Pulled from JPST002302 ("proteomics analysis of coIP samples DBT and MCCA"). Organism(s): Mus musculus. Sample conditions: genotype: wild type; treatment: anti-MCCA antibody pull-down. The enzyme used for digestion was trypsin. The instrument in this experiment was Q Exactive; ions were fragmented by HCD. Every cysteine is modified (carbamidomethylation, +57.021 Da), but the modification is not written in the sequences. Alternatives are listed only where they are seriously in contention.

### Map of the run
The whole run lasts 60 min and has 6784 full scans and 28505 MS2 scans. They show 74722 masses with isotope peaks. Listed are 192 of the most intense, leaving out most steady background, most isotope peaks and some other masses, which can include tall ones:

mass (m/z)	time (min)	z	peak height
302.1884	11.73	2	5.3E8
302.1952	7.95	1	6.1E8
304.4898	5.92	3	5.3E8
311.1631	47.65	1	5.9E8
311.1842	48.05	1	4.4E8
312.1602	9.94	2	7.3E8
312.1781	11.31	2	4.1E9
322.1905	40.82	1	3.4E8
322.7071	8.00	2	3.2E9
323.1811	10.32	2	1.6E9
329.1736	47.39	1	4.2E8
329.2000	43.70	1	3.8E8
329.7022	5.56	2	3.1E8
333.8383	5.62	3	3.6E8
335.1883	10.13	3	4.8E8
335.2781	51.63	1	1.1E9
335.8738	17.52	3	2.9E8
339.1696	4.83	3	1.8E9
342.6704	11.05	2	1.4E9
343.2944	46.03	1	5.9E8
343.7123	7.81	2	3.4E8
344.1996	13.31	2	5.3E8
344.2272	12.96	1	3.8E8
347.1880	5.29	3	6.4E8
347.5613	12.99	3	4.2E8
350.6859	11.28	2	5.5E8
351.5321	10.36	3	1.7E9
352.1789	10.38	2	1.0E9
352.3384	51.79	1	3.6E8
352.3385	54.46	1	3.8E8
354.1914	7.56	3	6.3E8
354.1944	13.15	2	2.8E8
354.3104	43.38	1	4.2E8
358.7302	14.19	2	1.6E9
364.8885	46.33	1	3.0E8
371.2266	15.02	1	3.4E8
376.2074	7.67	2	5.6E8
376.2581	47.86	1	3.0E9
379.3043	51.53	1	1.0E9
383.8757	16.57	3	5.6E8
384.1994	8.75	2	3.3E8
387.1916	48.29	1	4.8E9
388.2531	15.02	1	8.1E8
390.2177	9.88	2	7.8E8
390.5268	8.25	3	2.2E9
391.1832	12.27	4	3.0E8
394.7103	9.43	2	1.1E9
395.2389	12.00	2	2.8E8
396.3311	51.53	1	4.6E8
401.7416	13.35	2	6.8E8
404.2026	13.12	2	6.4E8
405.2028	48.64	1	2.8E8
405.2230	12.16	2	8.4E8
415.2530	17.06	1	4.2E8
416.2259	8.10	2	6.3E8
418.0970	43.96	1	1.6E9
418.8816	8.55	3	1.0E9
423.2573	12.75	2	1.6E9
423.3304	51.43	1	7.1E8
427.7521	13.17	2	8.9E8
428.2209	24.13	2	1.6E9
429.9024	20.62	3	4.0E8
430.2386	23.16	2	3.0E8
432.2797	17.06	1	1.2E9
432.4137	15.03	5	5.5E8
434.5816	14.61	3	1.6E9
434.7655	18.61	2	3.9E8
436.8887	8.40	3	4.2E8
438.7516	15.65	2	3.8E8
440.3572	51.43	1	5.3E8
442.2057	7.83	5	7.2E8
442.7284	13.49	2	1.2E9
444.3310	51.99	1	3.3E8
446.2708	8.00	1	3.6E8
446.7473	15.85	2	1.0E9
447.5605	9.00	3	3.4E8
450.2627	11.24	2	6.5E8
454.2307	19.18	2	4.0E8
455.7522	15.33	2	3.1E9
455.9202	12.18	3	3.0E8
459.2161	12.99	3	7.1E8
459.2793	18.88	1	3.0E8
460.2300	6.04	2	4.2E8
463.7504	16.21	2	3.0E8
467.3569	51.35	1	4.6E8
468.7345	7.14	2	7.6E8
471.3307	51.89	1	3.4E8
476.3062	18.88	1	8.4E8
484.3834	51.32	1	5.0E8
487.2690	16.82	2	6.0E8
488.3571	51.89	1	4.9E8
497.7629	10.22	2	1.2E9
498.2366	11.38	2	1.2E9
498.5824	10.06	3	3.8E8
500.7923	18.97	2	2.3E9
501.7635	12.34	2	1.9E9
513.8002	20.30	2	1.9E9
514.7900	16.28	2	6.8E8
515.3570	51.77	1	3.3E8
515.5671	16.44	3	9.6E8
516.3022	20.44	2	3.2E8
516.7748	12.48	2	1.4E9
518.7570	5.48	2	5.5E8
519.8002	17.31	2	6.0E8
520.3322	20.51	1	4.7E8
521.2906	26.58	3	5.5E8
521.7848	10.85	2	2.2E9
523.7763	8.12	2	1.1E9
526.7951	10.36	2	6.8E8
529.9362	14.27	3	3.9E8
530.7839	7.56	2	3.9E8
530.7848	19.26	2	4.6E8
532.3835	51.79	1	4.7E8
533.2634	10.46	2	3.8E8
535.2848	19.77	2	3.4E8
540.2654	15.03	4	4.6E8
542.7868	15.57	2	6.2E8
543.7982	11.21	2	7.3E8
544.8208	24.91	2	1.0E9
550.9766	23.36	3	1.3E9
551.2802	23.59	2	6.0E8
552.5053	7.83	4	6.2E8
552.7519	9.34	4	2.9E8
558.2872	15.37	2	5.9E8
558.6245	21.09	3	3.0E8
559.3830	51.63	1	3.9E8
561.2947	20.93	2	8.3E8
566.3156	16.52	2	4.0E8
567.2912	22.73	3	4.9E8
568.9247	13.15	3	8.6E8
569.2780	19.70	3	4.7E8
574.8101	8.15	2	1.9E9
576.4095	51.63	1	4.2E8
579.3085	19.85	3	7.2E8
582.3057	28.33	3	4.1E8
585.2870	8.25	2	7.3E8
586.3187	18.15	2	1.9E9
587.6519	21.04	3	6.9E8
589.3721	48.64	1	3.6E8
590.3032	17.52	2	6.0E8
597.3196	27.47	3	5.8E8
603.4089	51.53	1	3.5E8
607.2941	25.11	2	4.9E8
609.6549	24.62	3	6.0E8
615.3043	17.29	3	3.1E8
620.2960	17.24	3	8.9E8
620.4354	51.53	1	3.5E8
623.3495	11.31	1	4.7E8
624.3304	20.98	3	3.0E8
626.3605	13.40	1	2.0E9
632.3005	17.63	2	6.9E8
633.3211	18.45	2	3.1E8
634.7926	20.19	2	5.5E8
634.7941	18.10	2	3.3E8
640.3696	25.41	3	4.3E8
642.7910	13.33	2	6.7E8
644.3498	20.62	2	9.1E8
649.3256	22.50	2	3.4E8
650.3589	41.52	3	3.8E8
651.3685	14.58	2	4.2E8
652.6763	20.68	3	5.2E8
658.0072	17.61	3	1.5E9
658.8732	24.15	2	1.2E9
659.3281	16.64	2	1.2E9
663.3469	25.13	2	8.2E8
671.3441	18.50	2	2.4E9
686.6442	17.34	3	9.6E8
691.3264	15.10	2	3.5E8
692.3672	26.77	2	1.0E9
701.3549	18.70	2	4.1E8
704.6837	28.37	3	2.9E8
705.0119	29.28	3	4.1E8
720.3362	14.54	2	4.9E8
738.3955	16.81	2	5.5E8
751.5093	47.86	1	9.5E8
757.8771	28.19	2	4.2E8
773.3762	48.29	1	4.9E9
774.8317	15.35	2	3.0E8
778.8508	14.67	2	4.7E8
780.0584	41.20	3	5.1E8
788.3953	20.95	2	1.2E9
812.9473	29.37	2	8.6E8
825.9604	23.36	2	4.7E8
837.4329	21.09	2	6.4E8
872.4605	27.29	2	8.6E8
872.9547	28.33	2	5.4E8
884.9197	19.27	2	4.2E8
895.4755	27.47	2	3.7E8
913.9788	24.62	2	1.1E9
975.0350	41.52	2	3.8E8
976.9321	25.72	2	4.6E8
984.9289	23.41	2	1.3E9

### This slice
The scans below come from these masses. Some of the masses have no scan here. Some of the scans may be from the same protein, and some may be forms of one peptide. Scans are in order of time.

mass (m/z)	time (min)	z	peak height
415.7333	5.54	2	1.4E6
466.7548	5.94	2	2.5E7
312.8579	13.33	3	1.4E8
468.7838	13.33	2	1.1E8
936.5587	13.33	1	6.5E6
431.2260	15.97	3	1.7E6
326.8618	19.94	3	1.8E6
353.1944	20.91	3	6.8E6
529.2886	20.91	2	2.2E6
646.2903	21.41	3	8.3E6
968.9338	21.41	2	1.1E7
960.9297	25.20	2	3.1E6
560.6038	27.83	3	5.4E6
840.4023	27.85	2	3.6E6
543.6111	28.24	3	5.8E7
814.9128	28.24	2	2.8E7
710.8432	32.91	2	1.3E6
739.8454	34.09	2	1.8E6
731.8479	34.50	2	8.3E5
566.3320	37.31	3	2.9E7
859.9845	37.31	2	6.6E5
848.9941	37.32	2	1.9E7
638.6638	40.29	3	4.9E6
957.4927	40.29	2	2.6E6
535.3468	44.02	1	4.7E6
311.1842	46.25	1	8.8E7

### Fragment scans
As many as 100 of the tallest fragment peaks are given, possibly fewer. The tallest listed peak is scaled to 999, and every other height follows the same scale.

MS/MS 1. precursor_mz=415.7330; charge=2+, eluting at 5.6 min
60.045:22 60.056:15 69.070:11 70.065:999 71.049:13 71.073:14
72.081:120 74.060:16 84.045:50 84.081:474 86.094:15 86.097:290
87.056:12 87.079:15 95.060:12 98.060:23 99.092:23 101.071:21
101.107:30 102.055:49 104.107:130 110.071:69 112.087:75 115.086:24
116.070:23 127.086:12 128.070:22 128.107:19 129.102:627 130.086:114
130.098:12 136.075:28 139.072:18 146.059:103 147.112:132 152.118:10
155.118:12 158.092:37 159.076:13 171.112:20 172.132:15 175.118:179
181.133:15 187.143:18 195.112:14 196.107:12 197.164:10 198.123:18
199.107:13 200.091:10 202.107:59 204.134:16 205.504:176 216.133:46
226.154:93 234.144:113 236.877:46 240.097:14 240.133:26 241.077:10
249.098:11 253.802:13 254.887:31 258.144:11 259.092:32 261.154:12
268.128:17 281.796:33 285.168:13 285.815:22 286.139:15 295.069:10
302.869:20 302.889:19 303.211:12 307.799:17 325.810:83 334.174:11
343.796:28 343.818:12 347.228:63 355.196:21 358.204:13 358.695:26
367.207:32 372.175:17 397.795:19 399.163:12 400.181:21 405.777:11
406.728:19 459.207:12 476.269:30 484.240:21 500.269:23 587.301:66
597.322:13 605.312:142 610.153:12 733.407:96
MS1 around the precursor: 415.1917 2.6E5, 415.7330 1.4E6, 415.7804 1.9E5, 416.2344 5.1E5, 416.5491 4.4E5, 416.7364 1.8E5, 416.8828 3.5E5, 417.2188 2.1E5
Ions assigned: y1 +K 147.11, y3 +SL 347.23, y4 +E 476.27, y5 +E 605.31, y6 +K 733.41, y6++ 367.21, b2 +PK 226.15, b3 +E 355.20, b4 +E 484.24, b5++ +S 286.14, y1-H2O 129.10, y1-NH3 130.09, y5-H2O 587.30, y6-H2O++ 358.20, y6-NH3++ 358.70, prec-H2O++ 406.73, int(EESL) 459.21, immonium S 60.05, immonium P 70.07, immonium E-H2O 84.05, immonium K-NH3 84.08, immonium L/I 86.10, immonium K 101.11, immonium E 102.06
Likeliest peptide: PKEESLK - about even; else PKEELSK - less likely; else KPEELSK - less likely

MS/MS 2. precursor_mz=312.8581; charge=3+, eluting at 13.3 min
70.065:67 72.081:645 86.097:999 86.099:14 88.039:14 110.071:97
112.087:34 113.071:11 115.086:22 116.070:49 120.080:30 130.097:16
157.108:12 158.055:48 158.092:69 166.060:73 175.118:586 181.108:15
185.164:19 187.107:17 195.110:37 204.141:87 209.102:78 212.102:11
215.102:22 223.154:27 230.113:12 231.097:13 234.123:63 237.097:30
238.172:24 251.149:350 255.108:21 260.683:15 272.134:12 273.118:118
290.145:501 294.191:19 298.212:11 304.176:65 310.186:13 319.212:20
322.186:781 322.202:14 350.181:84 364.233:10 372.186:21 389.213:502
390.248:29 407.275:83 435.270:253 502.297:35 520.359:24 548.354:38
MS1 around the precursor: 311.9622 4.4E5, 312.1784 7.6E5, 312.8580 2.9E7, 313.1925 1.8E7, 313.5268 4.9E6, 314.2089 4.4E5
Ions assigned: y1 +R 175.12, y2 +D 290.15, y3 +V 389.21, y3++ 195.11, y4 +L 502.30, b2 +IH 251.15, b3 +A 322.19, b4 +L 435.27, b5 +L 548.35, y1-H2O 157.11, y1-NH3 158.09, y2-H2O 272.13, y2-NH3 273.12, y3-NH3 372.19, b3-H2O 304.18, a2 223.15, a3 294.19, a4 407.28, a5 520.36, int(HA-CO) 181.11, int(VD-CO) 187.11, int(HA) 209.10, int(VD) 215.10, int(ALL) 298.21, immonium V 72.08, immonium L/I 86.10, immonium D 88.04, immonium H 110.07, immonium R-NH3 112.09
Likeliest peptide: IHALLVDR - almost certain

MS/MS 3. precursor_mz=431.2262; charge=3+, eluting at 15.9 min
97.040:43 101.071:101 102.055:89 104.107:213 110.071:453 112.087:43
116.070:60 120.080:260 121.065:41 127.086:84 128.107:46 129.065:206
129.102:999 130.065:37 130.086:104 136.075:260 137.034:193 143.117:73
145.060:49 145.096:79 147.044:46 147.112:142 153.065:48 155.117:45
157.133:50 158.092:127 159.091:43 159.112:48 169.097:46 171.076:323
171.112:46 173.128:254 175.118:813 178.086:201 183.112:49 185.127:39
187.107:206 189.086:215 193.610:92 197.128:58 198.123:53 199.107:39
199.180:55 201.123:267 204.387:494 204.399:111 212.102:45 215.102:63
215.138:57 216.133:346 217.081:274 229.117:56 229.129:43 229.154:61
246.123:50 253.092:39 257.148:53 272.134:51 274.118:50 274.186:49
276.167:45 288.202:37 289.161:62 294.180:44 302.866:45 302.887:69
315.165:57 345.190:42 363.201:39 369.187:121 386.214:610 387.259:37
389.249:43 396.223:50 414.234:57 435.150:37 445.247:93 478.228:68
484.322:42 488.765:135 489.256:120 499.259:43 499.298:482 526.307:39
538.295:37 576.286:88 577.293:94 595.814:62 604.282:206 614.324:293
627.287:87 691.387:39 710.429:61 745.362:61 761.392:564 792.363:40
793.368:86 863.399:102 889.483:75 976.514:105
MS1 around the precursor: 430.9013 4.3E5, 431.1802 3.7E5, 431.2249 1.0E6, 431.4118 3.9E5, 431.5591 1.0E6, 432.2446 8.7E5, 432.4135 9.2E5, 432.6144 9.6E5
Ions assigned: y1 +R 175.12, y2 +N 289.16, y3 +P 386.21, y3++ 193.61, y4 +L 499.30, y5 +D 614.32, y6 +F 761.39, y7 +K 889.48, y7++ 445.25, y8 +S 976.51, y8++ 488.77, y9++ +V 538.30, y10++ +N(+0.98) 595.81, b2 +TN(+0.98) 217.08, b7 793.37, y1-NH3 158.09, y2-NH3 272.13, y3-NH3 369.19, a2 189.09, int(SKF-H2O) 345.19, int(SKF) 363.20, int(SKFD) 478.23, immonium R-NH3 112.09, immonium F 120.08
Likeliest peptide: TN(+0.98)VSKFDLPNR - almost certain

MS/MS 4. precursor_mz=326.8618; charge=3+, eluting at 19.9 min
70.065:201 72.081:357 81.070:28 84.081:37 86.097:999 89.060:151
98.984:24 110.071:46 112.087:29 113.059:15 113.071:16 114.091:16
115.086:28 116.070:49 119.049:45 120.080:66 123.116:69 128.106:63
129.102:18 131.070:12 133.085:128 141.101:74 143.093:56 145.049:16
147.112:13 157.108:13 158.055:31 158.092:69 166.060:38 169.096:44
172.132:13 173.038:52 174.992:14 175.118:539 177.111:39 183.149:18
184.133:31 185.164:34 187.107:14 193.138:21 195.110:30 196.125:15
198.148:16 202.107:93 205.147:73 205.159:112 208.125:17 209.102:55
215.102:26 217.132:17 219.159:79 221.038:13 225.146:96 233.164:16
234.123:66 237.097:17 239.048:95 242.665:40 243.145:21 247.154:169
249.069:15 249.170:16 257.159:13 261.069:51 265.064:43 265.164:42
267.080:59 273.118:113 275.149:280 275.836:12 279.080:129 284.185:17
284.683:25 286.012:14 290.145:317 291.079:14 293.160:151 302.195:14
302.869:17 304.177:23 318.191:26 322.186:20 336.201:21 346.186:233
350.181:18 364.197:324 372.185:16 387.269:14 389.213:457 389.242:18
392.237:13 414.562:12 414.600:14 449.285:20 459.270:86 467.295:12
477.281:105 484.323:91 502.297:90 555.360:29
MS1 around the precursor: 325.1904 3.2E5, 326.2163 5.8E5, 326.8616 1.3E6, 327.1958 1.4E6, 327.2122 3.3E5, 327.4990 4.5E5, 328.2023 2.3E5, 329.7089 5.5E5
Against scan 2, the neutral mass is about 42.01 Da heavier. Recurring here: that scan's y1, y2, y3, y3++ and y4. Moved by the same mass: that scan's b2 to 293.16, b3 to 364.20, b4 to 477.28.
Ions assigned: y1 +R 175.12, y2 +D 290.15, y3 +V 389.21, y3++ 195.11, y4 +L 502.30, b2 +(+42.01)-IH 293.16, b3 +A 364.20, b4 +L 477.28, y1-H2O 157.11, y1-NH3 158.09, y2-NH3 273.12, y3-NH3 372.19, b2-H2O 275.15, b3-H2O 346.19, b4-H2O 459.27, a1 128.11, a2 265.16, a3 336.20, a4 449.29, int(VD-CO) 187.11, int(HA) 209.10, int(VD) 215.10, int(HAL) 322.19, immonium V 72.08, immonium L/I 86.10, immonium H 110.07, immonium R-NH3 112.09
Likeliest peptide: (+42.01)-IHALLVDR - more likely than not

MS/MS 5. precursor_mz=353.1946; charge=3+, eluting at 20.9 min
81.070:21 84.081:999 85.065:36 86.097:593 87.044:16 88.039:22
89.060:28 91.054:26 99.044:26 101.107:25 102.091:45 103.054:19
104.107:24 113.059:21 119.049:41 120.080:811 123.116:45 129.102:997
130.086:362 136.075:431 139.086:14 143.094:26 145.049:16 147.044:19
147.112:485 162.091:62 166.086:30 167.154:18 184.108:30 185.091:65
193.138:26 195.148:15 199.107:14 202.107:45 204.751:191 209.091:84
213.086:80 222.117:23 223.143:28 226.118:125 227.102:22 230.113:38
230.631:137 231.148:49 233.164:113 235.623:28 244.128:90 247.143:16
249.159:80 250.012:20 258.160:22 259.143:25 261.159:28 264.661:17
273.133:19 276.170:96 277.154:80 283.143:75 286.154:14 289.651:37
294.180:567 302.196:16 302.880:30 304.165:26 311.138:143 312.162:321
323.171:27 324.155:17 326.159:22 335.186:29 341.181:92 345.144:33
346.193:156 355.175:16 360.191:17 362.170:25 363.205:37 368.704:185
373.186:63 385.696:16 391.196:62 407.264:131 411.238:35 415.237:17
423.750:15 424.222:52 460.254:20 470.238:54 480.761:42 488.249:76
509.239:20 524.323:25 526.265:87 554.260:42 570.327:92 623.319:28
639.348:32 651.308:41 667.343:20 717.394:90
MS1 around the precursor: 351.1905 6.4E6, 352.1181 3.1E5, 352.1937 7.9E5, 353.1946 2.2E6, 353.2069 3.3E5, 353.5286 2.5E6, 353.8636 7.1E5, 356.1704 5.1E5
Ions assigned: y1 +K 147.11, y2 +F 294.18, y3 +I 407.26, y4 +Y 570.33, y5 +F 717.39, y7++ +DK 480.76, b2 +PD 213.09, b3 +K 341.18, b4 +F 488.25, b5 +Y 651.31, b5++ 326.16, y1-H2O 129.10, y1-NH3 130.09, y2-H2O 276.17, y2-NH3 277.15, b3-H2O 323.17, b3-NH3 324.16, b3-H2O++ 162.09, b4-H2O 470.24, b4-H2O++ 235.62, a2 185.09, a4 460.25, a5 623.32, int(IF-CO) 233.16, int(DK) 244.13, int(IF) 261.16, int(FY-CO) 283.14, int(FY) 311.14, int(DKF) 391.20, int(FYI) 424.22, int(DKFY) 554.26, immonium K-NH3 84.08, immonium L/I 86.10, immonium D 88.04, immonium K 101.11, immonium F 120.08, immonium Y 136.08
Likeliest peptide: PDKFYIFK - almost certain

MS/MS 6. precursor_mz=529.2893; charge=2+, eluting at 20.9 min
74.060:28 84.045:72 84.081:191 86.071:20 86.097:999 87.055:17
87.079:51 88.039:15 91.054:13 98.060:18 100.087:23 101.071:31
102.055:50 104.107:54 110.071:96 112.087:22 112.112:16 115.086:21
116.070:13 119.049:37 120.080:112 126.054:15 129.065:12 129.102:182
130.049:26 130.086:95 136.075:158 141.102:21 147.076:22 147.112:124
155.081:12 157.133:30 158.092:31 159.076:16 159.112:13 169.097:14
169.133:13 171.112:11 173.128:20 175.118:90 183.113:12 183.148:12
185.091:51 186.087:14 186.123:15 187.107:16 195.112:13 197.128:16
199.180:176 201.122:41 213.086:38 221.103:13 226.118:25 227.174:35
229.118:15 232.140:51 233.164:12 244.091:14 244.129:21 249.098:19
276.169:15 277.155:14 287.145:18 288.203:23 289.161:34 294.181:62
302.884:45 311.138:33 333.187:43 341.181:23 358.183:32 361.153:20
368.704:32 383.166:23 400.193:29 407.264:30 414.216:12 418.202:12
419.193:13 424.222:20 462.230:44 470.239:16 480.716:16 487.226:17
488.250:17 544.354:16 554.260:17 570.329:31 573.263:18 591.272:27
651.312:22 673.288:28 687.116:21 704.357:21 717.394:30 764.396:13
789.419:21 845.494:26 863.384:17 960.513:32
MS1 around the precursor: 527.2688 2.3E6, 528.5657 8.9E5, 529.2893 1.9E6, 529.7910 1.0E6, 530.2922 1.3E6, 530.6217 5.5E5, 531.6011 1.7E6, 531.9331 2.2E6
Same neutral mass as scan 5, at another charge and at about the same time. The peaks in common include scan 5's b3, b4, b5, y1, y2, y3, y4 and y5.
Ions assigned: y1 +K 147.11, y2 +F 294.18, y3 +I 407.26, y4 +Y 570.33, y5 +F 717.39, y6 +K 845.49, y7 +D 960.51, b2 +PD 213.09, b3 +K 341.18, b4 +F 488.25, b5 +Y 651.31, b6 +I 764.40, y1-H2O 129.10, y1-NH3 130.09, y2-H2O 276.17, y2-NH3 277.16, b4-H2O 470.24, a2 185.09, int(DK) 244.13, int(FY) 311.14, int(FYI) 424.22, int(DKFY) 554.26, immonium K-NH3 84.08, immonium L/I 86.10, immonium D 88.04, immonium F 120.08, immonium Y 136.08
Likeliest peptide: PDKFYIFK - almost certain

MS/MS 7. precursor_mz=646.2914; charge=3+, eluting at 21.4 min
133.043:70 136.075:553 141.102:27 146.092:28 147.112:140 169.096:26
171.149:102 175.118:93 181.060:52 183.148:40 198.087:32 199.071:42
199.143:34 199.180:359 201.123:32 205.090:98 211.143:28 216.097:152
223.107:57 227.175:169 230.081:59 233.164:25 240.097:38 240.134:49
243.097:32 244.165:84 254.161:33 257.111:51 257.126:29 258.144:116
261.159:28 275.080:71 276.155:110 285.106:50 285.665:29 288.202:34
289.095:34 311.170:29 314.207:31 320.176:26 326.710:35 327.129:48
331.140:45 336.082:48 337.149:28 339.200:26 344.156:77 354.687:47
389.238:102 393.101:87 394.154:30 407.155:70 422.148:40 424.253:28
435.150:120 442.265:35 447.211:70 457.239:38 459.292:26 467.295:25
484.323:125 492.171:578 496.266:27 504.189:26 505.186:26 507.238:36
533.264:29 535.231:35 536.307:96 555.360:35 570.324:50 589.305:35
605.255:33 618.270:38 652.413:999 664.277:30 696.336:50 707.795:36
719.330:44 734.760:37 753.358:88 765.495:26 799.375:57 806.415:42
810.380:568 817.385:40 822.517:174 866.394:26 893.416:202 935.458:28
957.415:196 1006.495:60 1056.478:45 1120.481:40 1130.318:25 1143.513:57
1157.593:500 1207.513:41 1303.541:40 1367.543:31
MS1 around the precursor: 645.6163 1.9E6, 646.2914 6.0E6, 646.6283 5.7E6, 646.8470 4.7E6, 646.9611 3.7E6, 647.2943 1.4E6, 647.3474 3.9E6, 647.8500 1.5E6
Ions assigned: y1 +K 147.11, y2 +E 276.16, y3 +L 389.24, y4 +F 536.31, y5 +C 696.34, y6 +G 753.36, y7 +G 810.38, y8 +M(+15.99) 957.42, y9 +Y 1120.48, y10 +S 1207.51, y11 +C 1367.54, b2 +LL 227.18, b3 +S 314.21, b4 +Q 442.27, b5 +Q 570.32, b7 +CS 817.39, y2-H2O 258.14, y8-CH4SO 893.42, y9-CH4SO 1056.48, y10-CH4SO 1143.51, y11-CH4SO 1303.54, b4-H2O 424.25, b7-H2O 799.38, a2 199.18, int(GGC) 275.08, int(SQQ) 344.16, int(GGCF) 422.15, int(LSQQ) 457.24, int(SQQC) 504.19, immonium C(cam) 133.04, immonium Y 136.08
Likeliest peptide: LLSQQCSYM(+15.99)GGCFLEK - almost certain

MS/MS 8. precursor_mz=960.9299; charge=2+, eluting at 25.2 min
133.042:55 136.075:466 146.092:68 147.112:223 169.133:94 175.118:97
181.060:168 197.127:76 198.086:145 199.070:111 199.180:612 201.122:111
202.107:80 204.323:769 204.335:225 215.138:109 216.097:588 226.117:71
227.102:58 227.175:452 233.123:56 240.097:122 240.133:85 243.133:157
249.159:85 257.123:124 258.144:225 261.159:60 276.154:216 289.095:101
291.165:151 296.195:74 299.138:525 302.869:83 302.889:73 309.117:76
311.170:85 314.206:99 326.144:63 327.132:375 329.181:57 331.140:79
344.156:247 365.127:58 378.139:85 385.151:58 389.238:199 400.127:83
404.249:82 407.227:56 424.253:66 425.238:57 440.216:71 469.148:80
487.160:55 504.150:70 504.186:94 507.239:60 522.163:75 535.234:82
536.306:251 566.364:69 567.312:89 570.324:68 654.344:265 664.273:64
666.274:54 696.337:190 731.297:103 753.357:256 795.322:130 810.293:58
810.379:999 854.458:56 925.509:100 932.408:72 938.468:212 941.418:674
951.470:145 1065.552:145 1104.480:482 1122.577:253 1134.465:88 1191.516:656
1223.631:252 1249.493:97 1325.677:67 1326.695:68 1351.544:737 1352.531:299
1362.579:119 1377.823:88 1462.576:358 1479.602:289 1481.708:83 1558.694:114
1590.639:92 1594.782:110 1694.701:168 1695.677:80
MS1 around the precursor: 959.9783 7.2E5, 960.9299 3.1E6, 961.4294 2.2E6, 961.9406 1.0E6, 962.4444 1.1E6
Against scan 7, this peptide measures about 16.01 Da lighter. The peaks in common include that scan's b5, y1, y2, y3, y4, y5, y6 and y7. Shifted by that mass: that scan's y8 to 941.42, y9 to 1104.48, y10 to 1191.52, y11 to 1351.54.
Ions assigned: y1 +K 147.11, y2 +E 276.15, y3 +L 389.24, y4 +F 536.31, y5 +C 696.34, y6 +G 753.36, y7 +G 810.38, y8 +M 941.42, y9 +Y 1104.48, y10 +S 1191.52, y11 +C 1351.54, y12 +Q 1479.60, y14 +SQ 1694.70, b2 +LL 227.18, b3 +S 314.21, b5 +QQ 570.32, y2-H2O 258.14, y12-NH3 1462.58, y12-H2O++ 731.30, y13-NH3 1590.64, y13-H2O++ 795.32, b3-H2O 296.20, b4-H2O 424.25, b4-NH3 425.24, a2 199.18, int(SQ-H2O) 198.09, int(LS) 201.12, int(LE-CO) 215.14, int(SQ) 216.10, int(LE) 243.13, int(QQ) 257.12, int(FL) 261.16, int(QC) 289.10, int(LSQ-H2O) 311.17, int(SQQ-H2O) 326.14, int(LSQ) 329.18, int(SQQ) 344.16, int(GCF) 365.13, int(SQQC) 504.19, immonium C(cam) 133.04, immonium Y 136.08
Likeliest peptide: LLSQQCSYMGGCFLEK - highly likely

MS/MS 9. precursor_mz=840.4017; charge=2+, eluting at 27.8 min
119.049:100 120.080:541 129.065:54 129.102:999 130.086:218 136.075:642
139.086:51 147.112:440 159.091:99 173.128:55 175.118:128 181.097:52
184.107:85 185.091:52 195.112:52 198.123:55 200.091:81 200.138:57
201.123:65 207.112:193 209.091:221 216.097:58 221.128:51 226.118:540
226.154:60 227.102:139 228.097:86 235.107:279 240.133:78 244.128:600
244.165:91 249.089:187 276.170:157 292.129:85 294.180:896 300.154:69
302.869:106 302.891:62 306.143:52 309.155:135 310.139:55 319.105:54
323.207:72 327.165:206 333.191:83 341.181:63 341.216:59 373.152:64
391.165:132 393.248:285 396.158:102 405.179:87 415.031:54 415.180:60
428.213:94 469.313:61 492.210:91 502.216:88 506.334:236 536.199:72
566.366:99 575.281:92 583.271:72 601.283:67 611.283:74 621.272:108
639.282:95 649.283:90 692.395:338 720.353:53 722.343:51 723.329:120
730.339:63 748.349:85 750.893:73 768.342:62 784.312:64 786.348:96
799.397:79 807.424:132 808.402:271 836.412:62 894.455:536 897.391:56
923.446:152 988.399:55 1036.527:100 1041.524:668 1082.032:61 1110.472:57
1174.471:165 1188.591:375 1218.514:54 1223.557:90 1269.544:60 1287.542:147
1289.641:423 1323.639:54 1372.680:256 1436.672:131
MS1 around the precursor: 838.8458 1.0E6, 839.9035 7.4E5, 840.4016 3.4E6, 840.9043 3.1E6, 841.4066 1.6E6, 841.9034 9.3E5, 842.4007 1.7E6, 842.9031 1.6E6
Ions assigned: y1 +K 147.11, y2 +F 294.18, y3 +V 393.25, y4 +L 506.33, y6 +GE 692.40, y7 +D 807.42, y8 +S 894.46, y9 +F 1041.52, y10 +F 1188.59, y11 +T 1289.64, y12 +M(+15.99) 1436.67, b2 +DK 244.13, b3 +M(+15.99) 391.17, b4 +T 492.21, b5 +F 639.28, b6 +F 786.35, b8 +SD 988.40, b10 +GE 1174.47, b11 +L 1287.54, y1-H2O 129.10, y1-NH3 130.09, y2-H2O 276.17, y12-CH4SO 1372.68, b2-H2O 226.12, b2-NH3 227.10, b3-CH4SO 327.17, b3-H2O 373.15, b4-CH4SO 428.21, b5-CH4SO 575.28, b5-H2O 621.27, b6-H2O 768.34, b10-CH4SO 1110.47, b11-CH4SO 1223.56, b11-H2O 1269.54, a5 611.28, prec-CH4SO++ 808.40, int(FS-CO) 207.11, int(FS) 235.11, int(M(+15.99)T) 249.09, int(GEL) 300.15, int(M(+15.99)TF) 396.16, int(DGEL) 415.18, immonium F 120.08
Likeliest peptide: DKM(+15.99)TFFSDGELVFK - almost certain

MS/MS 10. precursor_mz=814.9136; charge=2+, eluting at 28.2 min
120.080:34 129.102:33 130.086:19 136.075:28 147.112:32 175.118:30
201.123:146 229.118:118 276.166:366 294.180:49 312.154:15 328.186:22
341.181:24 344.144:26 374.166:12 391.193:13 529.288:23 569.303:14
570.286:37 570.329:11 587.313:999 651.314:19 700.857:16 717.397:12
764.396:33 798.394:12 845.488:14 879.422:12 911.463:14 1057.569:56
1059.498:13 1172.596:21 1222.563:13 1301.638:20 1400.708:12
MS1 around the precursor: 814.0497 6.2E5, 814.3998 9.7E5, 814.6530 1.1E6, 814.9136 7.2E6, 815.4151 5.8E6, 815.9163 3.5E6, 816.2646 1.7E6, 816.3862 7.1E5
Against scan 6, this peptide measures about 571.25 Da heavier. The peaks in common include that scan's y1, y2, y4, y5 and y6. Moved by the same mass: that scan's b4 to 1059.50 (b9 here), b5 to 1222.56 (b10 here).
Ions assigned: y1 +K 147.11, y2 +F 294.18, y4 +YI 570.33, y5 +F 717.40, y6 +K 845.49, y8 +PD 1057.57, y8++ 529.29, y9 +D 1172.60, y10 +E 1301.64, y11 +V 1400.71, y11++ 700.86, b2 +DI 229.12, b3 +V 328.19, b9 1059.50, b10 +Y 1222.56, y1-H2O 129.10, y1-NH3 130.09, a2 201.12, int(PDK) 341.18, int(VED) 344.14, int(PDKFY) 651.31, int(PDKFYI) 764.40, immonium F 120.08, immonium Y 136.08
Likeliest peptide: DIVEDPDKFYIFK - almost certain

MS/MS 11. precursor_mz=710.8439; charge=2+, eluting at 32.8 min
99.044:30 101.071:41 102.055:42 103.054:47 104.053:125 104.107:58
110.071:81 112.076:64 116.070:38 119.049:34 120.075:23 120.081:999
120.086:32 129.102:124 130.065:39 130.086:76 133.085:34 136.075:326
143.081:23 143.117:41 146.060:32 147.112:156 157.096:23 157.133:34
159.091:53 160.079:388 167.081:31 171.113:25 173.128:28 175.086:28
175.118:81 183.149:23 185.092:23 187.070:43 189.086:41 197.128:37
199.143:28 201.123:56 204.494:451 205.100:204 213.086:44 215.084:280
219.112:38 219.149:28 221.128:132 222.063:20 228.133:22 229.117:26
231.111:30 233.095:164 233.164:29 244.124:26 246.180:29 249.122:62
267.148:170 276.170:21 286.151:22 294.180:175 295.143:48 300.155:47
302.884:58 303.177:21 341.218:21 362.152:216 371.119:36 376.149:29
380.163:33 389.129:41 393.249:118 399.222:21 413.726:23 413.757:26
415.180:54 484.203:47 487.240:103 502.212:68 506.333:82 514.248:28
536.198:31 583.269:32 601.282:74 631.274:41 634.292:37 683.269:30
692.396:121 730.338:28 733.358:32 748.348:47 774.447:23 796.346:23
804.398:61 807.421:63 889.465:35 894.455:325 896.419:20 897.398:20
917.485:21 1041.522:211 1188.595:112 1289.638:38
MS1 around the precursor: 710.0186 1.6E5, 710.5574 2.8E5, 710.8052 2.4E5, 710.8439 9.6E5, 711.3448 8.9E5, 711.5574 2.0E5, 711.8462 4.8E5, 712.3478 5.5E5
Against scan 9, this peptide measures about 259.12 Da lighter. Shared peaks include that scan's y3, y4, y6, y7, y8, y9, y10 and y11. Shifted by that mass: that scan's b4 to 233.10 (b2 here), b5 to 380.16 (b3 here).
Ions assigned: y1 +K 147.11, y2 +F 294.18, y3 +V 393.25, y4 +L 506.33, y6 +GE 692.40, y7 +D 807.42, y8 +S 894.46, y9 +F 1041.52, y10 +F 1188.60, y11 +T 1289.64, b2 +MT 233.10, b3 +F 380.16, y1-H2O 129.10, y1-NH3 130.09, y2-H2O 276.17, b2-H2O 215.08, b3-H2O 362.15, a2 205.10, int(GE) 187.07, int(TF-CO) 221.13, int(TF-H2O) 231.11, int(TF) 249.12, int(FF-CO) 267.15, int(FF) 295.14, int(GEL) 300.16, int(SDGE) 389.13, int(GELV) 399.22, int(DGEL) 415.18, immonium E 102.06, immonium M 104.05, immonium F 120.08
Likeliest peptide: MTFFSDGELVFK - almost certain

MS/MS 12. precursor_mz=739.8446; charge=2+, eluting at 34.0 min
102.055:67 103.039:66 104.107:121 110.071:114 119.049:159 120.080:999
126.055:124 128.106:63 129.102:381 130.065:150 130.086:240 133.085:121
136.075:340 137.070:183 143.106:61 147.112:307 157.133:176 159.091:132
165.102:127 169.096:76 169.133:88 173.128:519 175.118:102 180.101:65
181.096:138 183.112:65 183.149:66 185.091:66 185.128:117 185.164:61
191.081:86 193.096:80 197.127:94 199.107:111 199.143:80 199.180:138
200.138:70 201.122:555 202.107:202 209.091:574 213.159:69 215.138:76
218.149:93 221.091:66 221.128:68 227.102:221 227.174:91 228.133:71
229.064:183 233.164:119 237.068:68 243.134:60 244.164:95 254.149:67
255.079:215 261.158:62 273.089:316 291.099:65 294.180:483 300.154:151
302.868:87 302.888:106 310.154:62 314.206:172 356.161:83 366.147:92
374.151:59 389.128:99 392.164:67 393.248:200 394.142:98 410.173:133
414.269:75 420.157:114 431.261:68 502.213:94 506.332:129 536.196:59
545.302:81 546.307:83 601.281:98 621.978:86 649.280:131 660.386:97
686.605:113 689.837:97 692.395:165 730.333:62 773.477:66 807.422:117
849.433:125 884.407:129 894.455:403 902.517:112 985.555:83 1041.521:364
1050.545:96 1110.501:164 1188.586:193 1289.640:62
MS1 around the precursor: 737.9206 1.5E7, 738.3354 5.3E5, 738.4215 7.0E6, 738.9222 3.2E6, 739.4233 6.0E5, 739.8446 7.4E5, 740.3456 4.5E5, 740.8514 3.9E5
Against scan 11, the neutral mass is about 58.00 Da heavier. Shared peaks include that scan's y3, y4, y6, y7, y8, y9, y10 and y11. Moved by the same mass: scan 11's b2 to 291.10.
Ions assigned: y1 +K 147.11, y2 +F 294.18, y3 +V 393.25, y4 +L 506.33, y6 +GE 692.40, y7 +D 807.42, y8 +S 894.46, y9 +F 1041.52, y10 +F 1188.59, y11 +T 1289.64, b2 +(+42.01)-M(+15.99)T 291.10, y1-H2O 129.10, y1-NH3 130.09, b2-CH4SO 227.10, b2-H2O 273.09, b3-H2O 420.16, a3 410.17, int(GEL) 300.15, int(SDGE) 389.13, immonium E 102.06, immonium F 120.08
Likeliest peptide: (+42.01)-M(+15.99)TFFSDGELVFK - highly likely

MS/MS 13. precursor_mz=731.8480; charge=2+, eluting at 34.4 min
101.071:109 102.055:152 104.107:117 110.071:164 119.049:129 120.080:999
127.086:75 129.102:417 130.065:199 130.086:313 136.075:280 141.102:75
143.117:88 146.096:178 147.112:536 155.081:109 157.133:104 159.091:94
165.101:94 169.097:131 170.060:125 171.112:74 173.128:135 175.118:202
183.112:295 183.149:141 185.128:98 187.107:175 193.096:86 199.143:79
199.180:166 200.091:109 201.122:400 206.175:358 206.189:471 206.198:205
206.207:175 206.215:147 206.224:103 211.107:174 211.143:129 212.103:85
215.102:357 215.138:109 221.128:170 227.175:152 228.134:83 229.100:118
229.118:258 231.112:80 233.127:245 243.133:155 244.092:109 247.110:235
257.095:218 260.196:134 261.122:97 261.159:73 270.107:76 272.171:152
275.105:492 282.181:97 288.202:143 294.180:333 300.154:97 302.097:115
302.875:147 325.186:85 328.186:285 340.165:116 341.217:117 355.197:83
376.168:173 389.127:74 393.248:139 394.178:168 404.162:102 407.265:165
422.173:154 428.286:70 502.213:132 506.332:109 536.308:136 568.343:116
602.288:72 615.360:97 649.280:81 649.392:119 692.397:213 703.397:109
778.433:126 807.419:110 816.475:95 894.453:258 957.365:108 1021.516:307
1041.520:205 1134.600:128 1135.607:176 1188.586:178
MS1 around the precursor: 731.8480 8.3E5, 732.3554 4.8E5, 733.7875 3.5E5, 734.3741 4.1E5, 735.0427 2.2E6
Against scan 12, this peptide measures about 15.99 Da lighter. Shared peaks include that scan's y2, y3, y4, y6, y7, y8, y9 and y10. Moved by the same mass: that scan's b2 to 275.11.
Ions assigned: y1 +K 147.11, y2 +F 294.18, y3 +V 393.25, y4 +L 506.33, y6 +GE 692.40, y7 +D 807.42, y8 +S 894.45, y9 +F 1041.52, y10 +F 1188.59, b2 +(+26.02)-M(+15.99)T 275.11, b3 +F 422.17, b8 957.37, y1-H2O 129.10, y1-NH3 130.09, b2-CH4SO 211.11, b2-H2O 257.10, b3-H2O 404.16, a2 247.11, a3 394.18, int(GEL) 300.15, int(DGE) 302.10, int(SDGE) 389.13, immonium E 102.06, immonium F 120.08
Likeliest peptide: (+26.02)-M(+15.99)TFFSDGELVFK - highly likely

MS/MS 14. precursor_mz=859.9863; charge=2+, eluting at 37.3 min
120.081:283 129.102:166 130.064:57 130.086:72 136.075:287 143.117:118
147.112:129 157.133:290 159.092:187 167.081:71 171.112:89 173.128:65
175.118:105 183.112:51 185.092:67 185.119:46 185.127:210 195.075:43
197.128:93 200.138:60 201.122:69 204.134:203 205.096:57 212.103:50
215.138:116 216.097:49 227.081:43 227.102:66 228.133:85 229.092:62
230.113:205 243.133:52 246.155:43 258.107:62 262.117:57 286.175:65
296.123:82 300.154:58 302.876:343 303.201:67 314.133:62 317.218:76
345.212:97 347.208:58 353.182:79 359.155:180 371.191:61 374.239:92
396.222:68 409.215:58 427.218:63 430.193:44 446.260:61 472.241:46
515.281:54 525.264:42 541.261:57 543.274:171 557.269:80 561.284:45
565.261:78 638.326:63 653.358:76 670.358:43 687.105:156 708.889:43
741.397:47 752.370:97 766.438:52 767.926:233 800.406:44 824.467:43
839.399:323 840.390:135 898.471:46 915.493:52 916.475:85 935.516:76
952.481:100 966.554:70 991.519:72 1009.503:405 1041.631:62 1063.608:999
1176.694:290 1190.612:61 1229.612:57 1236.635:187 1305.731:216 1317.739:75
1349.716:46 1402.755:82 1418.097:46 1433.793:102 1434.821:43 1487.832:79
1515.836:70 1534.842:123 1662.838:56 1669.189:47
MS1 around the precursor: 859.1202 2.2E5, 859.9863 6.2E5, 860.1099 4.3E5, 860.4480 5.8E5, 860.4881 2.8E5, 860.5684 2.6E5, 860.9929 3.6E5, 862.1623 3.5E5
Ions assigned: no ion series assigned
Likeliest peptide: unknown

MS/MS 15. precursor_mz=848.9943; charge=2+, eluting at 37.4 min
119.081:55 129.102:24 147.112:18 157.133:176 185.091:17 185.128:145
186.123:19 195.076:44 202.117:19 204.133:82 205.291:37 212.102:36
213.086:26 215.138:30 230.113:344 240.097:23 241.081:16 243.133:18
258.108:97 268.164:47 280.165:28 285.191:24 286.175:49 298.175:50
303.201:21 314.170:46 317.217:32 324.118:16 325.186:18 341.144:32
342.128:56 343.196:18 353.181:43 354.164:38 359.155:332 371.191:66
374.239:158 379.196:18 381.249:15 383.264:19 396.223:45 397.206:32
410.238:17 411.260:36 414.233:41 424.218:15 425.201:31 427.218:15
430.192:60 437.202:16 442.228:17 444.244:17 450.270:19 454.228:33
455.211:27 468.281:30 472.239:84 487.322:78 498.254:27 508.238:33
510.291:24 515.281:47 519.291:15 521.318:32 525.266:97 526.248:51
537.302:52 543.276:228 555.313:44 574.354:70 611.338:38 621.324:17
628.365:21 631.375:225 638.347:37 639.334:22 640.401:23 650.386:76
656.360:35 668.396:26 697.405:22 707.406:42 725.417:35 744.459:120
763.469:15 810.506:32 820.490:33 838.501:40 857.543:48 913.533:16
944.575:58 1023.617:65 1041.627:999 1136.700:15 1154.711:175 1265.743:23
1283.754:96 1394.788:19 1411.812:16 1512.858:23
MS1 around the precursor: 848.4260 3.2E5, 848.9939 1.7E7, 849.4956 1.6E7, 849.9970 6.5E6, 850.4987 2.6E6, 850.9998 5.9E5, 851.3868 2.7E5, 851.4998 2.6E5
Ions assigned: y1 +K 147.11, y2 +G 204.13, y3 +L 317.22, y4 +G 374.24, y5 +I 487.32, y6 +S 574.35, y7 +G 631.38, y8 +L 744.46, y9 +L 857.54, y10 +S 944.58, y11 +P 1041.63, y11++ 521.32, y12 +L 1154.71, y13 +E 1283.75, y14 +Q 1411.81, y15 +T 1512.86, b2 +AI 185.13, b3 +T 286.18, b4 +Q 414.23, b5 +E 543.28, b6 +L 656.36, y1-H2O 129.10, y2-H2O 186.12, y11-H2O 1023.62, y12-H2O 1136.70, y13-H2O 1265.74, y14-NH3 1394.79, y14-H2O++ 697.41, b3-H2O 268.16, b4-H2O 396.22, b4-NH3 397.21, b5-H2O 525.27, b5-NH3 526.25, b6-H2O 638.35, b6-NH3 639.33, a2 157.13, a5 515.28, a6 628.37, int(PS) 185.09, int(TQ-CO) 202.12, int(TQ-H2O) 212.10, int(IT) 215.14, int(TQ) 230.11, int(QE-H2O) 240.10, int(EL) 243.13, int(QE) 258.11, int(LPS-H2O) 280.17, int(LPS) 298.18, int(ITQ-H2O) 325.19, int(TQE-H2O) 341.14, int(ITQ) 343.20, int(QEL-H2O) 353.18, int(TQE) 359.16, int(QEL) 371.19, int(LPSL) 411.26, int(ELPS) 427.22, int(PSLLG) 468.28, int(ITQE) 472.24, int(PSLLGS) 555.31
Likeliest peptide: AITQELPSLLGSIGLGK - almost certain

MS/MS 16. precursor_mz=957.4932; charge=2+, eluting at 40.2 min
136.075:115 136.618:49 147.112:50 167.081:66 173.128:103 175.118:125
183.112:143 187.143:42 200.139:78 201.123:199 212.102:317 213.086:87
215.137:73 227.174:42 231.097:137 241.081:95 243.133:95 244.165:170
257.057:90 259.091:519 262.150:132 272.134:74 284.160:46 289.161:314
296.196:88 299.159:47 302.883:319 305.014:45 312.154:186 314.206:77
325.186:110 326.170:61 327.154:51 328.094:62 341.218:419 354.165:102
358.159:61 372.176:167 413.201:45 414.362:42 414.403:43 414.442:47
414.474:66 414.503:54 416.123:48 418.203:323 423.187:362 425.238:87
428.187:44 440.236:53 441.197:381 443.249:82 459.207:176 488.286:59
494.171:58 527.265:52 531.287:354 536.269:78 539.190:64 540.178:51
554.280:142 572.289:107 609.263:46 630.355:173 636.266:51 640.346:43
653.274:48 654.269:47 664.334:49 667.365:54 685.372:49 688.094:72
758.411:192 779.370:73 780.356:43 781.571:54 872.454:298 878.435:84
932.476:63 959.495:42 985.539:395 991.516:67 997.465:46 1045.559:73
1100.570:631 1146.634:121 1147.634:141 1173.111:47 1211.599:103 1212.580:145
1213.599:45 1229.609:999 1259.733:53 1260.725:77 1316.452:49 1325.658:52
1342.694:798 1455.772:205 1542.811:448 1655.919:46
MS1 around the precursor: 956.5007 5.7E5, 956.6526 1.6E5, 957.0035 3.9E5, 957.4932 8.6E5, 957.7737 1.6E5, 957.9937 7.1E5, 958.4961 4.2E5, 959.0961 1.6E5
Ions assigned: y1 +R 175.12, y2 +N 289.16, y3 +E 418.20, y4 +I 531.29, y5 +V 630.36, y6 +Q 758.41, y7 +N 872.45, y8 +L 985.54, y9 +D 1100.57, y10 +E 1229.61, y11 +L 1342.69, y12 +L 1455.77, y13 +S 1542.81, b2 +EE 259.09, b3 +I 372.18, b4 +S 459.21, b5 +L 572.29, b6 +L 685.37, y2-NH3 272.13, y10-H2O 1211.60, y10-NH3 1212.58, y11-NH3 1325.66, b2-H2O 241.08, b3-H2O 354.17, b4-H2O 441.20, b5-H2O 554.28, b6-H2O 667.37, a2 231.10, int(IS-CO) 173.13, int(IS-H2O) 183.11, int(IS) 201.12, int(EI-CO) 215.14, int(LL) 227.17, int(EI) 243.13, int(ISL-H2O) 296.20, int(ISL) 314.21, int(QVI) 341.22, int(LED) 358.16, int(EISL) 443.25
Likeliest peptide: EEISLLEDLNQVIENR - almost certain

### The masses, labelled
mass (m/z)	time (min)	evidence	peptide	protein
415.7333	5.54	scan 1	PKEESLK (only a guess)	-
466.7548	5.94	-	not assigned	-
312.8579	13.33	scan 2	IHALLVDR	Srl
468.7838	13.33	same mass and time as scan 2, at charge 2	IHALLVDR	Srl
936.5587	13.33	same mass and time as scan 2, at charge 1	IHALLVDR	Srl
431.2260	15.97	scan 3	TN(+0.98)VSKFDLPNR	Srl
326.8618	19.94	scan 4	(+42.01)-IHALLVDR (uncertain)	Srl, if the peptide is right
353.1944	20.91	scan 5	PDKFYIFK	Srl
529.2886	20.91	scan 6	PDKFYIFK	Srl
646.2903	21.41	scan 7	LLSQQCSYM(+15.99)GGCFLEK	Srl
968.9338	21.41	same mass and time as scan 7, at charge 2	LLSQQCSYM(+15.99)GGCFLEK	Srl
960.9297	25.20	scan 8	LLSQQCSYMGGCFLEK	Srl
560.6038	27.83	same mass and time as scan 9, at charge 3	DKM(+15.99)TFFSDGELVFK	Srl
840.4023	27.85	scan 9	DKM(+15.99)TFFSDGELVFK	Srl
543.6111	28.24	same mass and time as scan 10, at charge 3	DIVEDPDKFYIFK	Srl
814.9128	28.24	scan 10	DIVEDPDKFYIFK	Srl
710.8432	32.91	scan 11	MTFFSDGELVFK	Srl
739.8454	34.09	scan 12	(+42.01)-M(+15.99)TFFSDGELVFK	Srl
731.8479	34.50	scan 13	(+26.02)-M(+15.99)TFFSDGELVFK	Srl
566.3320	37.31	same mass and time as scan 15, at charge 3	AITQELPSLLGSIGLGK	Srl
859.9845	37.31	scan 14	not assigned	-
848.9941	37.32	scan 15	AITQELPSLLGSIGLGK	Srl
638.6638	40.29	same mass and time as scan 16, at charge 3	EEISLLEDLNQVIENR	Srl
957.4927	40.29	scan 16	EEISLLEDLNQVIENR	Srl
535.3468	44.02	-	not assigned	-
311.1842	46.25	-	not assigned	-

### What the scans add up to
- Scans 2, 3, 5, 6, 7, 8, 9, 10, 11, 12, 13, 15 and 16: 9 peptides of Sarcalumenin (Srl, Q7TQ48). These scans cover residues 309-324, 341-348, 355-381, 387-397, 414-429 and 433-449 of its 472 residues. Scan 4 may belong here too.